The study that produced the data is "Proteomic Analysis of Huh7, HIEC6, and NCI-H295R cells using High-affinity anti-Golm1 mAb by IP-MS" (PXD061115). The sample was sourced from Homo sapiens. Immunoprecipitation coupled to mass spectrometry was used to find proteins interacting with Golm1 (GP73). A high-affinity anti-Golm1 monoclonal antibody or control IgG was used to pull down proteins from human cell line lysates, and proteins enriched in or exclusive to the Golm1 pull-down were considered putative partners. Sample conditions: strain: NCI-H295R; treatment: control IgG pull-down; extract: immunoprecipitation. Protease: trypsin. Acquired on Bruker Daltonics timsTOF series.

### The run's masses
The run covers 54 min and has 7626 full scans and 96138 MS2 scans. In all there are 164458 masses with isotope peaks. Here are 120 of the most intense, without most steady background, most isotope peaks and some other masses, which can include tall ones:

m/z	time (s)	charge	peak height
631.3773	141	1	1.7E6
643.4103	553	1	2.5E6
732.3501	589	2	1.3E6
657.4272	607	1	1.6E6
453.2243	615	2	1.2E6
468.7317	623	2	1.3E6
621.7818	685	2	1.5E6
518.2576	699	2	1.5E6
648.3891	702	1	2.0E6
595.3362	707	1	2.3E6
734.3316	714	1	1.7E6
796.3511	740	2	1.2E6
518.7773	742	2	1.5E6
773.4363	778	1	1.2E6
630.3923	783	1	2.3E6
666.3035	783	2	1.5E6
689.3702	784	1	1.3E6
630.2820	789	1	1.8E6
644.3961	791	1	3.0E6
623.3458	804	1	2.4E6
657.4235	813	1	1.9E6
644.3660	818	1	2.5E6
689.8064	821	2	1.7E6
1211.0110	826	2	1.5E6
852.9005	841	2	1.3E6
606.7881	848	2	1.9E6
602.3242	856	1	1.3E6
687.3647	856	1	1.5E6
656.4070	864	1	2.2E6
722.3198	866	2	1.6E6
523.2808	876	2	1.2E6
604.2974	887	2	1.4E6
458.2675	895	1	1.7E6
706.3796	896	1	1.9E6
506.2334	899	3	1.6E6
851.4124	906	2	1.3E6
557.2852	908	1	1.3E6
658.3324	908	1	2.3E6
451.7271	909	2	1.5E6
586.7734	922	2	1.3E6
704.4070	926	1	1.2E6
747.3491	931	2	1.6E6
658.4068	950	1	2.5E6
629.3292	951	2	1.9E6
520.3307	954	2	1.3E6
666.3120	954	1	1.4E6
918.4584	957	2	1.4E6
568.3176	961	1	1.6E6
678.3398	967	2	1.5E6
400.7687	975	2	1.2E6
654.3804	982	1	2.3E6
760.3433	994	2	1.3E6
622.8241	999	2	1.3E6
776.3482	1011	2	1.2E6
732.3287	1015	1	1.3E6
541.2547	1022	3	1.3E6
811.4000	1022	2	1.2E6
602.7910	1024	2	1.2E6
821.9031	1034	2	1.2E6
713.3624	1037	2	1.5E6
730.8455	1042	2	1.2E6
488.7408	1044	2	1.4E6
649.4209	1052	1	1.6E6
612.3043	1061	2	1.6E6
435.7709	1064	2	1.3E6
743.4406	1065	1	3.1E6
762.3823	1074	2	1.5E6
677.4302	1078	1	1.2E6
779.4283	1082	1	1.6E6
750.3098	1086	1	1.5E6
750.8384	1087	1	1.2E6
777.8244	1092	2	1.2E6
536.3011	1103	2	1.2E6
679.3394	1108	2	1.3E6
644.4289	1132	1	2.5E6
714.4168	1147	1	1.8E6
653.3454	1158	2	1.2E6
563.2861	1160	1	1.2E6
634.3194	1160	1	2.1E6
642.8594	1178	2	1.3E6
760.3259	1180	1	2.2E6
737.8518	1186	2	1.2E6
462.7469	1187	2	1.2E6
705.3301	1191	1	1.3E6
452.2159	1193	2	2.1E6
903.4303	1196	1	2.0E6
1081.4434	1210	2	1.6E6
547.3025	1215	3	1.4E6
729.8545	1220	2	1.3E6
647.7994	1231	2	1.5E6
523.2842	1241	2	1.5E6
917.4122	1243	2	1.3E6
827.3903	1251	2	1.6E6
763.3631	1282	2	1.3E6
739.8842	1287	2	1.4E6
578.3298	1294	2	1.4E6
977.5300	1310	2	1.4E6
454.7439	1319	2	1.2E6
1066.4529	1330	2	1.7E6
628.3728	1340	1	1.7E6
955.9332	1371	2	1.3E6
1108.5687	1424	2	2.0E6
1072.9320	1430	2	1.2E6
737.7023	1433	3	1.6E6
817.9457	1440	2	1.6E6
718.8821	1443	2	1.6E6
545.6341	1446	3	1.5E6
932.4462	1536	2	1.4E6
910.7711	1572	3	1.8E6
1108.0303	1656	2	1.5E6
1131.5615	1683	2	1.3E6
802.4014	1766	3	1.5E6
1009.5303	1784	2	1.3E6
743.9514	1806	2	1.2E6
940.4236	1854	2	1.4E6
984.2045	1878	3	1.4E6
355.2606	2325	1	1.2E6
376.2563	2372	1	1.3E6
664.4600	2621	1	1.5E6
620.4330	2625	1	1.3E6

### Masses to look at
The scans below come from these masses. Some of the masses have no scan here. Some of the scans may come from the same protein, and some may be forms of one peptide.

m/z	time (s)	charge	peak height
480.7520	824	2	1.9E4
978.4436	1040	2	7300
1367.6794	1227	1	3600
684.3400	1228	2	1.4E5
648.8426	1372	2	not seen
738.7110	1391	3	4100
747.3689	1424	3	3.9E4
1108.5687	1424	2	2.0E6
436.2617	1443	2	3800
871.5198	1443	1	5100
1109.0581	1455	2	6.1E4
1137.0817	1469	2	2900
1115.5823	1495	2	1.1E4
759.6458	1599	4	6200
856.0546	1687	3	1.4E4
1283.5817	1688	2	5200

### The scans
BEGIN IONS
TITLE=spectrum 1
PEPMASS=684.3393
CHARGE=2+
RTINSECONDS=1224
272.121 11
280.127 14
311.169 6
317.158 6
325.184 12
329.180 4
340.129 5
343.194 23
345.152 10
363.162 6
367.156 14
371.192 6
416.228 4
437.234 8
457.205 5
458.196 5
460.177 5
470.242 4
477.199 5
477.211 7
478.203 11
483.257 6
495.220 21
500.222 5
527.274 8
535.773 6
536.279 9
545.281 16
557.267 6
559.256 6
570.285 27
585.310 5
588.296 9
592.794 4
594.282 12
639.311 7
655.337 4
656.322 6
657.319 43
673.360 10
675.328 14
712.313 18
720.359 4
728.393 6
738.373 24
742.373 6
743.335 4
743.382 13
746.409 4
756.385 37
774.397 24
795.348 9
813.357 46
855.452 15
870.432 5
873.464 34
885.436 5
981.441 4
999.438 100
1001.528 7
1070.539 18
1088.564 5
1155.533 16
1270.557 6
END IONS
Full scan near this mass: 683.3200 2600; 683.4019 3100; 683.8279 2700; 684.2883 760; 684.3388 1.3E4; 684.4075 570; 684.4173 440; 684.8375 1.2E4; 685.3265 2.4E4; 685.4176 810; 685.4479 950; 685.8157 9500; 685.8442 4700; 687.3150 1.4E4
Peptide: VTQGTTSVVQSFN
How sure: confident, 99%
Assignments: 280.127 (y2+), 311.169 (b3-H2O+), 329.180 (b3+), 345.152 (QSF-H2O internal), 363.162 (QSF internal), 367.156 (y3+), 477.211 (y4-H2O+), 495.220 (y4+), 570.285 (b6-H2O+), 588.296 (b6+), 594.282 (y5+), 657.319 (b7-H2O+), 675.328 (b7+), 756.385 (b8-H2O+), 774.397 (b8+), 855.452 (b9-H2O+), 873.464 (b9+), 1001.528 (b10+), 1070.539 (b11-H2O+), 1088.564 (b11+)

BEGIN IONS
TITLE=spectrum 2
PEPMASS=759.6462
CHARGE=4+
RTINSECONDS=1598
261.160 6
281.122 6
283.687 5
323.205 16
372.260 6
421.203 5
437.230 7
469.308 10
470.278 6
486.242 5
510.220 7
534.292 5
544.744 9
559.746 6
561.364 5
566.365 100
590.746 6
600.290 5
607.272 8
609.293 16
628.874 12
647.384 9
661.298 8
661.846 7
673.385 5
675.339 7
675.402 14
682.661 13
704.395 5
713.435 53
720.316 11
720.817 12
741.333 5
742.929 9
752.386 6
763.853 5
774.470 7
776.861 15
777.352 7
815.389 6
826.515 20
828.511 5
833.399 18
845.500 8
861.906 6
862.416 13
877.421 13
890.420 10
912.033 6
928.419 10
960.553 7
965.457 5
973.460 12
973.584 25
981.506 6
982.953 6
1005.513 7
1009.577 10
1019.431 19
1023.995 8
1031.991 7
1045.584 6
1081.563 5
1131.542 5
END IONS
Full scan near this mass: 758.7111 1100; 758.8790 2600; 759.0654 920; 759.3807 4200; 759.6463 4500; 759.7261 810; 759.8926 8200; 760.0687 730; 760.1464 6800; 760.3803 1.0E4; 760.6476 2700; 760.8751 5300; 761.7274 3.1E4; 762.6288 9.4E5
Peptide: PSTC[+57.0215]SKPTC[+57.0215]PPPELLGGPSVFIFPPKPK
How sure: confident, 99%
Assignments: 261.160 (FI internal), 283.687 (y5++), 323.205 (PPK internal), 372.260 (y3+), 421.203 (b8-H2O++), 469.308 (y4+), 470.278 (FPPK internal), 510.220 (b9++), 534.292 (PPPEL internal), 566.365 (y5+), 607.272 (b11++), 628.874 (y11++), 661.298 (b6+), 713.435 (y6+), 720.316 (b13++), 720.817 (b13++ isotope), 741.333 (b7-NH3+), 776.861 (b14++), 826.515 (y7+), 833.399 (b15++), 861.906 (b16++), 890.420 (b17++), 912.033 (y17++), 960.553 (y18++), 973.460 (b19-H2O++), 973.584 (y8+), 1019.431 (b9+), 1031.991 (b20++)

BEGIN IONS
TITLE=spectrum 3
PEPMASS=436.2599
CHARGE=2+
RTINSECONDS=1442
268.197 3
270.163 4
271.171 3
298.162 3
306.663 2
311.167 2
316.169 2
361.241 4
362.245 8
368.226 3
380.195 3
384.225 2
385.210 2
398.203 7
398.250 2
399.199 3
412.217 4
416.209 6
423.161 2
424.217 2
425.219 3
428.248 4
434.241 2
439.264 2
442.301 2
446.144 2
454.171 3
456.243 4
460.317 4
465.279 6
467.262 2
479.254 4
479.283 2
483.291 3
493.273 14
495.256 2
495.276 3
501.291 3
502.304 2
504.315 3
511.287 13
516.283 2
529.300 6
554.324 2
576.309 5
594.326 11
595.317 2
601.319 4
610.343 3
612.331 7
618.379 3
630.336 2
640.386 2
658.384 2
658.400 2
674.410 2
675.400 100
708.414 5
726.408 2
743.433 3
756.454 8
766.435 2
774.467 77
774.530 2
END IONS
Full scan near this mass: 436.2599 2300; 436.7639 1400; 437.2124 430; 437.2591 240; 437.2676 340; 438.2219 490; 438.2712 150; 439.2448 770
Peptide: PVGGTVTIK
How sure: probable, 90%
Assignments: 311.167 (b4+), 361.241 (y3+), 384.225 (a5+), 412.217 (b5+), 442.301 (y4-H2O+), 483.291 (a6+), 493.273 (b6-H2O+), 511.287 (b6+), 594.326 (b7-H2O+), 612.331 (b7+), 618.379 (y6+), 675.400 (y7+), 756.454 (y8-H2O+), 774.467 (y8+)

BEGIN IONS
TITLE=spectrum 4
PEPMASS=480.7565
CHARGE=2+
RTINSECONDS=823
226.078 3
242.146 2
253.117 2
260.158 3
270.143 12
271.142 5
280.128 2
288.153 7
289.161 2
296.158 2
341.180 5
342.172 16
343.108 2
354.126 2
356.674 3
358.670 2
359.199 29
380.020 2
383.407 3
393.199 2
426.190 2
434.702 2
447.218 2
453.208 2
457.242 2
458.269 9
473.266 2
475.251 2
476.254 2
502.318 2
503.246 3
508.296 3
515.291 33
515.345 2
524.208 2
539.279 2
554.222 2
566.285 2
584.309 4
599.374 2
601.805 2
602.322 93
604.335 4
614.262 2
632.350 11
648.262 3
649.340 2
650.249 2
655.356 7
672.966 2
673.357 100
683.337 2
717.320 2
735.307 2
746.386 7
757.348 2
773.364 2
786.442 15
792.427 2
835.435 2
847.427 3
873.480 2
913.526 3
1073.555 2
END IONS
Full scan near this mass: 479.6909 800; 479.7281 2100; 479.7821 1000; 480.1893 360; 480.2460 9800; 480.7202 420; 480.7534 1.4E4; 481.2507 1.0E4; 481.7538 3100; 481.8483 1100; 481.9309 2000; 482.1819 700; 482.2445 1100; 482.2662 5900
Peptide: SSLASGVPSR
How sure: confident, 99%
Assignments: 260.158 (a3+), 270.143 (b3-H2O+), 288.153 (b3+), 341.180 (b4-H2O+), 342.172 (y3-NH3+), 359.199 (b4+), 458.269 (y4+), 475.251 (a6+), 503.246 (b6+), 515.291 (y5+), 584.309 (b7-H2O+), 602.322 (b7+), 655.356 (y7-H2O+), 673.357 (y7+), 786.442 (y8+), 873.480 (y9+)

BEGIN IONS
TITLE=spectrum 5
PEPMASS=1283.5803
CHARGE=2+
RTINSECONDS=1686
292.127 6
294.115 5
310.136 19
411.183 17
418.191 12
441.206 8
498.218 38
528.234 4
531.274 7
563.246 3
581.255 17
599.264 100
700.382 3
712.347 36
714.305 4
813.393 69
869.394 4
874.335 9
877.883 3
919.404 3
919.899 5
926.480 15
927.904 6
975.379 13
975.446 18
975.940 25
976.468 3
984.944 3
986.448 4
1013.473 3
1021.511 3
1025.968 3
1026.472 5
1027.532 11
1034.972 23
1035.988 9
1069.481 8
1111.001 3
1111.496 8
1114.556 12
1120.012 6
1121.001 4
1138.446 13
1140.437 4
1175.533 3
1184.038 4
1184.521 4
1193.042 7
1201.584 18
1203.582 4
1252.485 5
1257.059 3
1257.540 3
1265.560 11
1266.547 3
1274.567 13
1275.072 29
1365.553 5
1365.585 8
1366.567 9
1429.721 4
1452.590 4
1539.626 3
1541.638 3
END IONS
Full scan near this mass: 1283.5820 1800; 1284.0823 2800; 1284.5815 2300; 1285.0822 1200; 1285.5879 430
Peptide: TPQNSADC[+57.0215]TYNLSSTLTLTSTQY
How sure: confident, 99%
Assignments: 292.127 (y2-H2O+), 310.136 (y2+), 411.183 (y3+), 418.191 (TSTQ internal), 441.206 (b4+), 498.218 (y4+), 528.234 (b5+), 581.255 (y5-H2O+), 599.264 (y5+), 712.347 (y6+), 714.305 (b7+), 813.393 (y7+), 874.335 (b8+), 926.480 (y8+), 975.379 (b9+), 1027.532 (y9+), 1114.556 (y10+), 1138.446 (b10+), 1201.584 (y11+), 1252.485 (b11+), 1274.567 (precursor-H2O++), 1275.072 (precursor-NH3++), 1365.585 (b12+), 1452.590 (b13+), 1539.626 (b14+)

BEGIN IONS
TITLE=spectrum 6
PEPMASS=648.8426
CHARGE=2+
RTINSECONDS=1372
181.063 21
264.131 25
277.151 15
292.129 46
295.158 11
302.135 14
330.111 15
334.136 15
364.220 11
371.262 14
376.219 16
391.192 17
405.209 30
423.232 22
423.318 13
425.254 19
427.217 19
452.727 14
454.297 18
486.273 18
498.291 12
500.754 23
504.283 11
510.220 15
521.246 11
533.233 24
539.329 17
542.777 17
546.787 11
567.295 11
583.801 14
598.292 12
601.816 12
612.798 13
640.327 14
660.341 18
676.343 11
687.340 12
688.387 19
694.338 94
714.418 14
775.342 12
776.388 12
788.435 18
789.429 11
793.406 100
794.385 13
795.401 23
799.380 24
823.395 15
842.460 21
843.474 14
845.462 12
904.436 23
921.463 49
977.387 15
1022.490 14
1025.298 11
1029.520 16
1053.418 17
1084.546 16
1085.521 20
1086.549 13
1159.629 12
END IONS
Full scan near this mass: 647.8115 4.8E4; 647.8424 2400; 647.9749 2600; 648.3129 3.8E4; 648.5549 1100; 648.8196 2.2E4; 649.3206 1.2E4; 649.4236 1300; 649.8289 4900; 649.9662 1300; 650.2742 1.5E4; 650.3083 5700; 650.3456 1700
Peptide: VLYQVEGFVDK
How sure: confident, 99%
From: Unconventional myosin-Ib (MYO1B, O43795)
Assignments: 376.219 (b3+), 452.727 (y8-NH3++), 486.273 (b4-H2O+), 504.283 (b4+), 542.777 (y9++), 640.327 (precursor-NH3++), 676.343 (y6-H2O+), 694.338 (y6+), 776.388 (y7-NH3+), 789.429 (b7+), 793.406 (y7+), 904.436 (y8-NH3+), 921.463 (y8+), 1084.546 (y9+)

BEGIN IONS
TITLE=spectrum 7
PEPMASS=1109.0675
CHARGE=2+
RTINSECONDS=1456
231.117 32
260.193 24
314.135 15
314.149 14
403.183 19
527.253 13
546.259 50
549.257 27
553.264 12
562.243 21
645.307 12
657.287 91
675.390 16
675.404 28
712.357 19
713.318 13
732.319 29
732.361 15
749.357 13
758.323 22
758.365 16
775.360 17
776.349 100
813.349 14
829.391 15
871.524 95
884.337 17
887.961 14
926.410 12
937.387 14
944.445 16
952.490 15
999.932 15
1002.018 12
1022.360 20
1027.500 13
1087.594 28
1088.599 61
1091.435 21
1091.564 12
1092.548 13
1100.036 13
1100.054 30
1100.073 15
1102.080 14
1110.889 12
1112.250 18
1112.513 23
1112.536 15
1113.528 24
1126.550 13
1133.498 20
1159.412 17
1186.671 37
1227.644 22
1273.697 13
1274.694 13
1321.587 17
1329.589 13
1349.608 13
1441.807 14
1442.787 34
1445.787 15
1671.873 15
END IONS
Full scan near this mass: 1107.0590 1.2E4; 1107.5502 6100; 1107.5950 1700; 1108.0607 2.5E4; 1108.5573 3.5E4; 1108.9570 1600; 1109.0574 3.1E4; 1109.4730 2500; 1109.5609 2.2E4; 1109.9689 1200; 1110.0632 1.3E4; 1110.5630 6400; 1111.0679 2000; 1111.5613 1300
Peptide: DVVMTQ[+0.9840]TPASVSEPVGGTVTIK
How sure: probable, 90%
Assignments: 231.117 (VM internal), 260.193 (y2+), 314.135 (SEP internal), 403.183 (SVSE internal), 546.259 (b5+), 657.287 (b6-H2O+), 675.404 (y7+), 776.349 (b7+), 871.524 (y9+), 944.445 (b9+), 952.490 (y19++), 1002.018 (y20++), 1087.594 (y11+), 1100.073 (precursor-H2O++), 1112.536 (b11-H2O+), 1113.528 (b11-NH3+), 1186.671 (y12+), 1273.697 (y13+), 1274.694 (y13+ isotope), 1329.589 (b13-NH3+), 1441.807 (y15+), 1671.873 (y17+)

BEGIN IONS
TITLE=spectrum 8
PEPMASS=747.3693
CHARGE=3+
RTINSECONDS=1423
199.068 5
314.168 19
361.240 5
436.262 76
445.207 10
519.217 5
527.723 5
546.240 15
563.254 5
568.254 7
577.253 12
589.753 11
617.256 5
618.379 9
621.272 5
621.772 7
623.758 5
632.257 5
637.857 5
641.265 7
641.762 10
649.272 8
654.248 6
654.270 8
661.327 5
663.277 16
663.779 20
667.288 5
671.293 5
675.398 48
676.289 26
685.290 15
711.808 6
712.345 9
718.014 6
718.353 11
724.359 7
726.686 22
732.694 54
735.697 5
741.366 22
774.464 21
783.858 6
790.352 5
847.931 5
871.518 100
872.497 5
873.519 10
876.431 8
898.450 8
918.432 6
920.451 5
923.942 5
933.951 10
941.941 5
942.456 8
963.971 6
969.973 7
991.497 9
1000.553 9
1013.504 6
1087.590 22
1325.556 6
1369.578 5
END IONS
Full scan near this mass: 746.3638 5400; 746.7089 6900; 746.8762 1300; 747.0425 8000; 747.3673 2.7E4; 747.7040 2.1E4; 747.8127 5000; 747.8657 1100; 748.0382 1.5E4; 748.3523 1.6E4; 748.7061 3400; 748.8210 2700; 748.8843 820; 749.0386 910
Peptide: no peptide assigned

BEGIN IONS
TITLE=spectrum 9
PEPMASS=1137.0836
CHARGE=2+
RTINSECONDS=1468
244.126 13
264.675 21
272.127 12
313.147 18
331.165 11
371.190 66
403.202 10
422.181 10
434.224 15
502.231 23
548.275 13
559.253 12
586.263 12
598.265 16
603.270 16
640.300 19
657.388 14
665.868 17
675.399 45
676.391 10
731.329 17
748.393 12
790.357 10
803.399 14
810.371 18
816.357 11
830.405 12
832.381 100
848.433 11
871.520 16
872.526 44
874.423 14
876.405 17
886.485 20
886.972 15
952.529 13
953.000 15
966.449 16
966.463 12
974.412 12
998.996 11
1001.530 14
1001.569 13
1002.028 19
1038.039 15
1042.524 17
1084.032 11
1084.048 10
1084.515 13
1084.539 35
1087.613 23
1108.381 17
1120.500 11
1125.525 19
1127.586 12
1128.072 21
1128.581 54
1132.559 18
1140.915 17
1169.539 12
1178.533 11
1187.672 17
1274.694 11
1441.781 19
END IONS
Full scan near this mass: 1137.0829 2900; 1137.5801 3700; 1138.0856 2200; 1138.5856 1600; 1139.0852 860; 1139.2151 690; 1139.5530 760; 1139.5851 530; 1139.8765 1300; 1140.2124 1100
Peptide: [+57.0215]-DVVMTQTPASVSEPVGGTVTIK
How sure: possible, 40%
Could also be: something unlisted [possible, 60%]
Assignments: 244.126 (a2+), 272.127 (b2+), 371.190 (b3+), 502.231 (b4+), 603.270 (b5+), 657.388 (y7-H2O+), 675.399 (y7+), 731.329 (b6+), 832.381 (b7+), 871.520 (y9+), 886.485 (y18++), 1001.530 (y20++), 1002.028 (y20++ isotope), 1087.613 (y11+), 1128.072 (precursor-H2O++), 1128.581 (precursor-NH3++), 1169.539 (b11-NH3+), 1441.781 (y15+)

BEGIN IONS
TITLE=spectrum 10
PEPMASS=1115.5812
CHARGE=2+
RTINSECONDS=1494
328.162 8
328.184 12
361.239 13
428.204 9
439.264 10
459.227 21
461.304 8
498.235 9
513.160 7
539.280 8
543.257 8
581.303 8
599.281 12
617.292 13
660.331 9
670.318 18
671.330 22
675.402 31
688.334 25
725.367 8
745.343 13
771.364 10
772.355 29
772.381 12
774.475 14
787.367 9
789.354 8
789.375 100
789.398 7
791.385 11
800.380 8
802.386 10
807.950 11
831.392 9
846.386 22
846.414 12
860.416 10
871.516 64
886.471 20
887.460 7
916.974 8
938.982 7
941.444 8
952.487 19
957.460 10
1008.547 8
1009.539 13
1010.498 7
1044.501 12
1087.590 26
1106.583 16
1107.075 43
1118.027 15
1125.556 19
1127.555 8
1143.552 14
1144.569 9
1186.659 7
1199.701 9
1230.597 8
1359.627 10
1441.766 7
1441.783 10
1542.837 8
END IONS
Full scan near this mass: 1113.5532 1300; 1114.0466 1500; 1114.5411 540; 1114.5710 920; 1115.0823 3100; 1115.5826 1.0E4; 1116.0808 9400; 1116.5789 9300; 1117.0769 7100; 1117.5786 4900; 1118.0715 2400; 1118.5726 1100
Peptide: no reliable match

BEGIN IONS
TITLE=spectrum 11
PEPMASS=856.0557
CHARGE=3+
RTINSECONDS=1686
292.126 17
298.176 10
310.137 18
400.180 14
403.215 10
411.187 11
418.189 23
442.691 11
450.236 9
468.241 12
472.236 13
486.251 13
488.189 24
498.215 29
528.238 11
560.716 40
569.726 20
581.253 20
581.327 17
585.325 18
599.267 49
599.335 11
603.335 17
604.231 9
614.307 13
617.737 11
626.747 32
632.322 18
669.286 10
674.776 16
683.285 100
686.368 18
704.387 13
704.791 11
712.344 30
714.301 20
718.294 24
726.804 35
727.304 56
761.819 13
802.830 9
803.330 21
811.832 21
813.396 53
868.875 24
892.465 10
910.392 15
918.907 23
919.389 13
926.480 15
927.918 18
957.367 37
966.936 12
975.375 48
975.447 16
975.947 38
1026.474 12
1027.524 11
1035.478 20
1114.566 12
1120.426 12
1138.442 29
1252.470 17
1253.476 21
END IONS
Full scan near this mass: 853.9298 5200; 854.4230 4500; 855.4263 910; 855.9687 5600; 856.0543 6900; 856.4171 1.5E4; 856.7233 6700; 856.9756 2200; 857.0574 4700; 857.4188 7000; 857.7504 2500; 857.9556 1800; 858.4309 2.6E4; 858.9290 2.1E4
The same neutral mass as scan 5, at another charge and at about the same time. Shared peaks include scan 5's y2+, y3+, y4+, y6+, y7+, y8+, y9+ and y10+.
Peptide: TPQNSADC[+57.0215]TYNLSSTLTLTSTQY
How sure: confident, 99%
Assignments: 292.126 (y2-H2O+), 310.137 (y2+), 403.215 (STLT internal), 411.187 (y3+), 418.189 (TSTQ internal), 498.215 (y4+), 528.238 (b5+), 581.253 (y5-H2O+), 599.267 (b6+), 712.344 (y6+), 714.301 (b7+), 813.396 (y7+), 926.480 (y8+), 957.367 (b9-H2O+), 975.375 (b9+), 1027.524 (y9+), 1114.566 (y10+), 1120.426 (b10-H2O+), 1138.442 (b10+), 1252.470 (b11+), 1253.476 (b11+ isotope)

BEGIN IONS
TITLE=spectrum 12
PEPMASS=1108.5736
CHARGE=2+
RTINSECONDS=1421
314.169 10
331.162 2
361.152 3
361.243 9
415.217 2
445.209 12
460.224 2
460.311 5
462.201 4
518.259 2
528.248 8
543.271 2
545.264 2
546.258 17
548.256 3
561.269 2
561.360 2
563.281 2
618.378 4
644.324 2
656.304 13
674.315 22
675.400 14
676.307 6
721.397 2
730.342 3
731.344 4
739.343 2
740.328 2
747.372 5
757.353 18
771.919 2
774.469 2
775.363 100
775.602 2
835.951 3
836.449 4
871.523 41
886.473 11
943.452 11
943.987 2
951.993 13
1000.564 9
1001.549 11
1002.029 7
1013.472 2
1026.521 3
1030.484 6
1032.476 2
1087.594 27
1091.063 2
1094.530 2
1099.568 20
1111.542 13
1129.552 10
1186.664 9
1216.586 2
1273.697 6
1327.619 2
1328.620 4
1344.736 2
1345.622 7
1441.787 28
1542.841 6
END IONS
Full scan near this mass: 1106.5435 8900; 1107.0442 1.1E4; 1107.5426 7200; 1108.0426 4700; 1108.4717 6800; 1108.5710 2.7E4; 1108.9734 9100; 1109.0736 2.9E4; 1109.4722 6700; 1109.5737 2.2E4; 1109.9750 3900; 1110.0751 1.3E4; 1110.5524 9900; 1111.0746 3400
Relative to scan 7, this peptide measures about 0.99 Da lighter. Recurring here: scan 7's b5+, y7+, y9+, y11+, y12+, y13+ and y15+. Moved by the same mass, divided by the ion's charge: that scan's b7+ to 775.363, b9+ to 943.452, y19++ to 951.993.
Peptide: DVVMTQTPASVSEPVGGTVTIK
How sure: confident, 99%
Assignments: 314.169 (b3+), 331.162 (TQT internal), 361.152 (MTQ internal), 361.243 (y3+), 445.209 (b4+), 460.224 (VMTQ internal), 460.311 (y4+), 462.201 (MTQT internal), 518.259 (a5+), 528.248 (b5-H2O+), 546.258 (b5+), 561.360 (y5+), 618.378 (y6+), 656.304 (b6-H2O+), 674.315 (b6+), 675.400 (y7+), 721.397 (y15++), 747.372 (a7+), 757.353 (b7-H2O+), 771.919 (y16++), 774.469 (y8+), 775.363 (b7+), 835.951 (y17++), 836.449 (y17++ isotope), 871.523 (y9+), 886.473 (y18++), 943.452 (b9+), 951.993 (y19++), 1000.564 (y10+), 1030.484 (b10+), 1087.594 (y11+), 1099.568 (precursor-H2O++), 1111.542 (b11-H2O+), 1129.552 (b11+), 1186.664 (y12+), 1216.586 (b12+), 1273.697 (y13+), 1327.619 (b13-H2O+), 1344.736 (y14+), 1345.622 (b13+), 1441.787 (y15+), 1542.841 (y16+)

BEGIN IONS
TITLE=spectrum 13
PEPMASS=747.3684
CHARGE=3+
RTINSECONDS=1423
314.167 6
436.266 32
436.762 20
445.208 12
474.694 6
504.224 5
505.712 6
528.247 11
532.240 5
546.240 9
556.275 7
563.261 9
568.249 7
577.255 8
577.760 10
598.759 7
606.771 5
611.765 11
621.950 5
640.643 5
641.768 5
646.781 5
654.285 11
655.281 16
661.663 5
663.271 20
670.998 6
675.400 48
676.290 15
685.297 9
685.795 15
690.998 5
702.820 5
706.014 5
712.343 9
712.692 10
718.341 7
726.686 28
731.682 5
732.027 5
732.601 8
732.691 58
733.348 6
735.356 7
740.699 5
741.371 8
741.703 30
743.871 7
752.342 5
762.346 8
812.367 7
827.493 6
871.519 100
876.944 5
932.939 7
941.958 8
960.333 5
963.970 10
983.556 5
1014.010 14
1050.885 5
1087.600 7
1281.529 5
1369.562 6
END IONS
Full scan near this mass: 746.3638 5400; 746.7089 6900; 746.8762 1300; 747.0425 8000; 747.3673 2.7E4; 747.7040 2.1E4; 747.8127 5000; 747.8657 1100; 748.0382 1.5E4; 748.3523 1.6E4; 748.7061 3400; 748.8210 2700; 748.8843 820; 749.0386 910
Peptide: DVVMTQTPASVSEPVGGTVTIK and an aluminium ion in place of three protons (+23.958 Da), position not fixed by the fragments
How sure: possible, 40%
Could also be: something unlisted [possible, 60%]
Assignments: 314.167 (b3+), 436.266 (y9++), 445.208 (b4+), 528.247 (b5-H2O+), 556.275 (y11++), 675.400 (y7+), 741.371 (precursor-H2O+++), 741.703 (precursor-NH3+++), 871.519 (y9+), 963.970 (y19++), 1369.562 (b13+)

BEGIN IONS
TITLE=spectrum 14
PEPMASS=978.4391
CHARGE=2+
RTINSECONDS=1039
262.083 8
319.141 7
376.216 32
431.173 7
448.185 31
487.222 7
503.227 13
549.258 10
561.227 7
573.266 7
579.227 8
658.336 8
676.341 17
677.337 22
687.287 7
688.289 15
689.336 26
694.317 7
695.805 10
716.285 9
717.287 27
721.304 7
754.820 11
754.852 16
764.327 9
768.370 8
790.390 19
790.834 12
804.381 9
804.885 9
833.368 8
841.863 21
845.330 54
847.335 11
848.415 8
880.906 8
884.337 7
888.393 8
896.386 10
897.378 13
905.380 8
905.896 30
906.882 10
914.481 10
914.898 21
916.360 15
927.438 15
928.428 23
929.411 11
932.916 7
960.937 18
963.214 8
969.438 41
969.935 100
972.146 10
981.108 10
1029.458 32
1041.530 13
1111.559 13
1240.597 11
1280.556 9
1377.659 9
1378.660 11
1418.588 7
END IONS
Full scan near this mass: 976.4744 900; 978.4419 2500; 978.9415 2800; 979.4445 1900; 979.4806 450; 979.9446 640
Peptide: TC[+57.0215]SVMHEALHNHYTQK
How sure: confident, 99%
Assignments: 262.083 (b2+), 376.216 (y3+), 448.185 (b4+), 561.227 (b5-H2O+), 579.227 (b5+), 658.336 (y5-H2O+), 676.341 (y5+), 688.289 (a6+), 689.336 (y11++), 716.285 (b6+), 754.852 (y12++), 790.390 (y6+), 790.834 (b13++), 804.381 (y13++), 804.885 (y13++ isotope), 845.330 (b7+), 896.386 (b15-H2O++), 905.380 (b15++), 916.360 (b8+), 927.438 (y7+), 969.438 (precursor-H2O++), 969.935 (precursor-NH3++), 1029.458 (b9+), 1111.559 (y9+), 1240.597 (y10+), 1280.556 (b11+), 1377.659 (y11+), 1378.660 (y11+ isotope)

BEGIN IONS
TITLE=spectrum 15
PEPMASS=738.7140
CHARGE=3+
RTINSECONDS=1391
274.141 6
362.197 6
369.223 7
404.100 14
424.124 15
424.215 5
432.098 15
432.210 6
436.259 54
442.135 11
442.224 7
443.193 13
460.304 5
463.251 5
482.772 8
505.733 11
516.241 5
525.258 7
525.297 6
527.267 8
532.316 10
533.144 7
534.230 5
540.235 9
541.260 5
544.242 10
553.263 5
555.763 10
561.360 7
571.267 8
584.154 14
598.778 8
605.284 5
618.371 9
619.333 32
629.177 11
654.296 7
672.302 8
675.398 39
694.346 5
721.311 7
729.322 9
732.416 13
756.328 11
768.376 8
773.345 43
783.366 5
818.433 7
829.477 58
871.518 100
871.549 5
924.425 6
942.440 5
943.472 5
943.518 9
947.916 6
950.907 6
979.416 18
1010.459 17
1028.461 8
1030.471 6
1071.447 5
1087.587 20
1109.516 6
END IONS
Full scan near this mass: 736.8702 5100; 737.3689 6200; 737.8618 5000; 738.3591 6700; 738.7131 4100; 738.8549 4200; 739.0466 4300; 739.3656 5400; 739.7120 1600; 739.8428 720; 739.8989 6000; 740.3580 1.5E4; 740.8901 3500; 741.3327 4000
Peptide: D[-18.0106]VVM[+15.9949]TQTPASVSEPVGGTVTIK
How sure: unlikely, 30%
Could also be: DVVM[+15.9949]T[-18.0106]QTPASVSEPVGGTVTIK [unlikely, 5%]; something unlisted [likely, 65%]
Assignments under the best match: 436.259 (y9++), 442.224 (PASVS internal), 443.193 (b4+), 460.304 (y4+), 516.241 (a5+), 544.242 (b5+), 561.360 (y5+), 571.267 (PASVSE internal), 618.371 (y6+), 654.296 (b6-H2O+), 672.302 (b6+), 675.398 (y7+), 756.328 (b7-NH3+), 773.345 (b7+), 871.518 (y9+), 1010.459 (b10-H2O+), 1028.461 (b10+), 1087.587 (y11+), 1109.516 (b11-H2O+)

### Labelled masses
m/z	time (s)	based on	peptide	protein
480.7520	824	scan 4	SSLASGVPSR	-
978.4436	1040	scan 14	TC[+57.0215]SVMHEALHNHYTQK	-
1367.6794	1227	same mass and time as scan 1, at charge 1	VTQGTTSVVQSFN	-
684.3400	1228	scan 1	VTQGTTSVVQSFN	-
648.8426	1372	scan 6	VLYQVEGFVDK	MYO1B
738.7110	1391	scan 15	D[-18.0106]VVM[+15.9949]TQTPASVSEPVGGTVTIK (only a guess)	-
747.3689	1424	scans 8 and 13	DVVMTQTPASVSEPVGGTVTIK with an aluminium ion in place of three protons (+23.958 Da); the site is not settled (only a guess)	-
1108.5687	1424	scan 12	DVVMTQTPASVSEPVGGTVTIK	-
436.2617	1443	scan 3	PVGGTVTIK	-
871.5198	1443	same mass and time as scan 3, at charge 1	PVGGTVTIK	-
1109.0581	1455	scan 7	DVVMTQ[+0.9840]TPASVSEPVGGTVTIK	-
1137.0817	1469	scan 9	[+57.0215]-DVVMTQTPASVSEPVGGTVTIK (only a guess)	-
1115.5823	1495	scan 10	unknown	-
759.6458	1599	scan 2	PSTC[+57.0215]SKPTC[+57.0215]PPPELLGGPSVFIFPPKPK	-
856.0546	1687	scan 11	TPQNSADC[+57.0215]TYNLSSTLTLTSTQY	-
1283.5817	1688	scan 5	TPQNSADC[+57.0215]TYNLSSTLTLTSTQY	-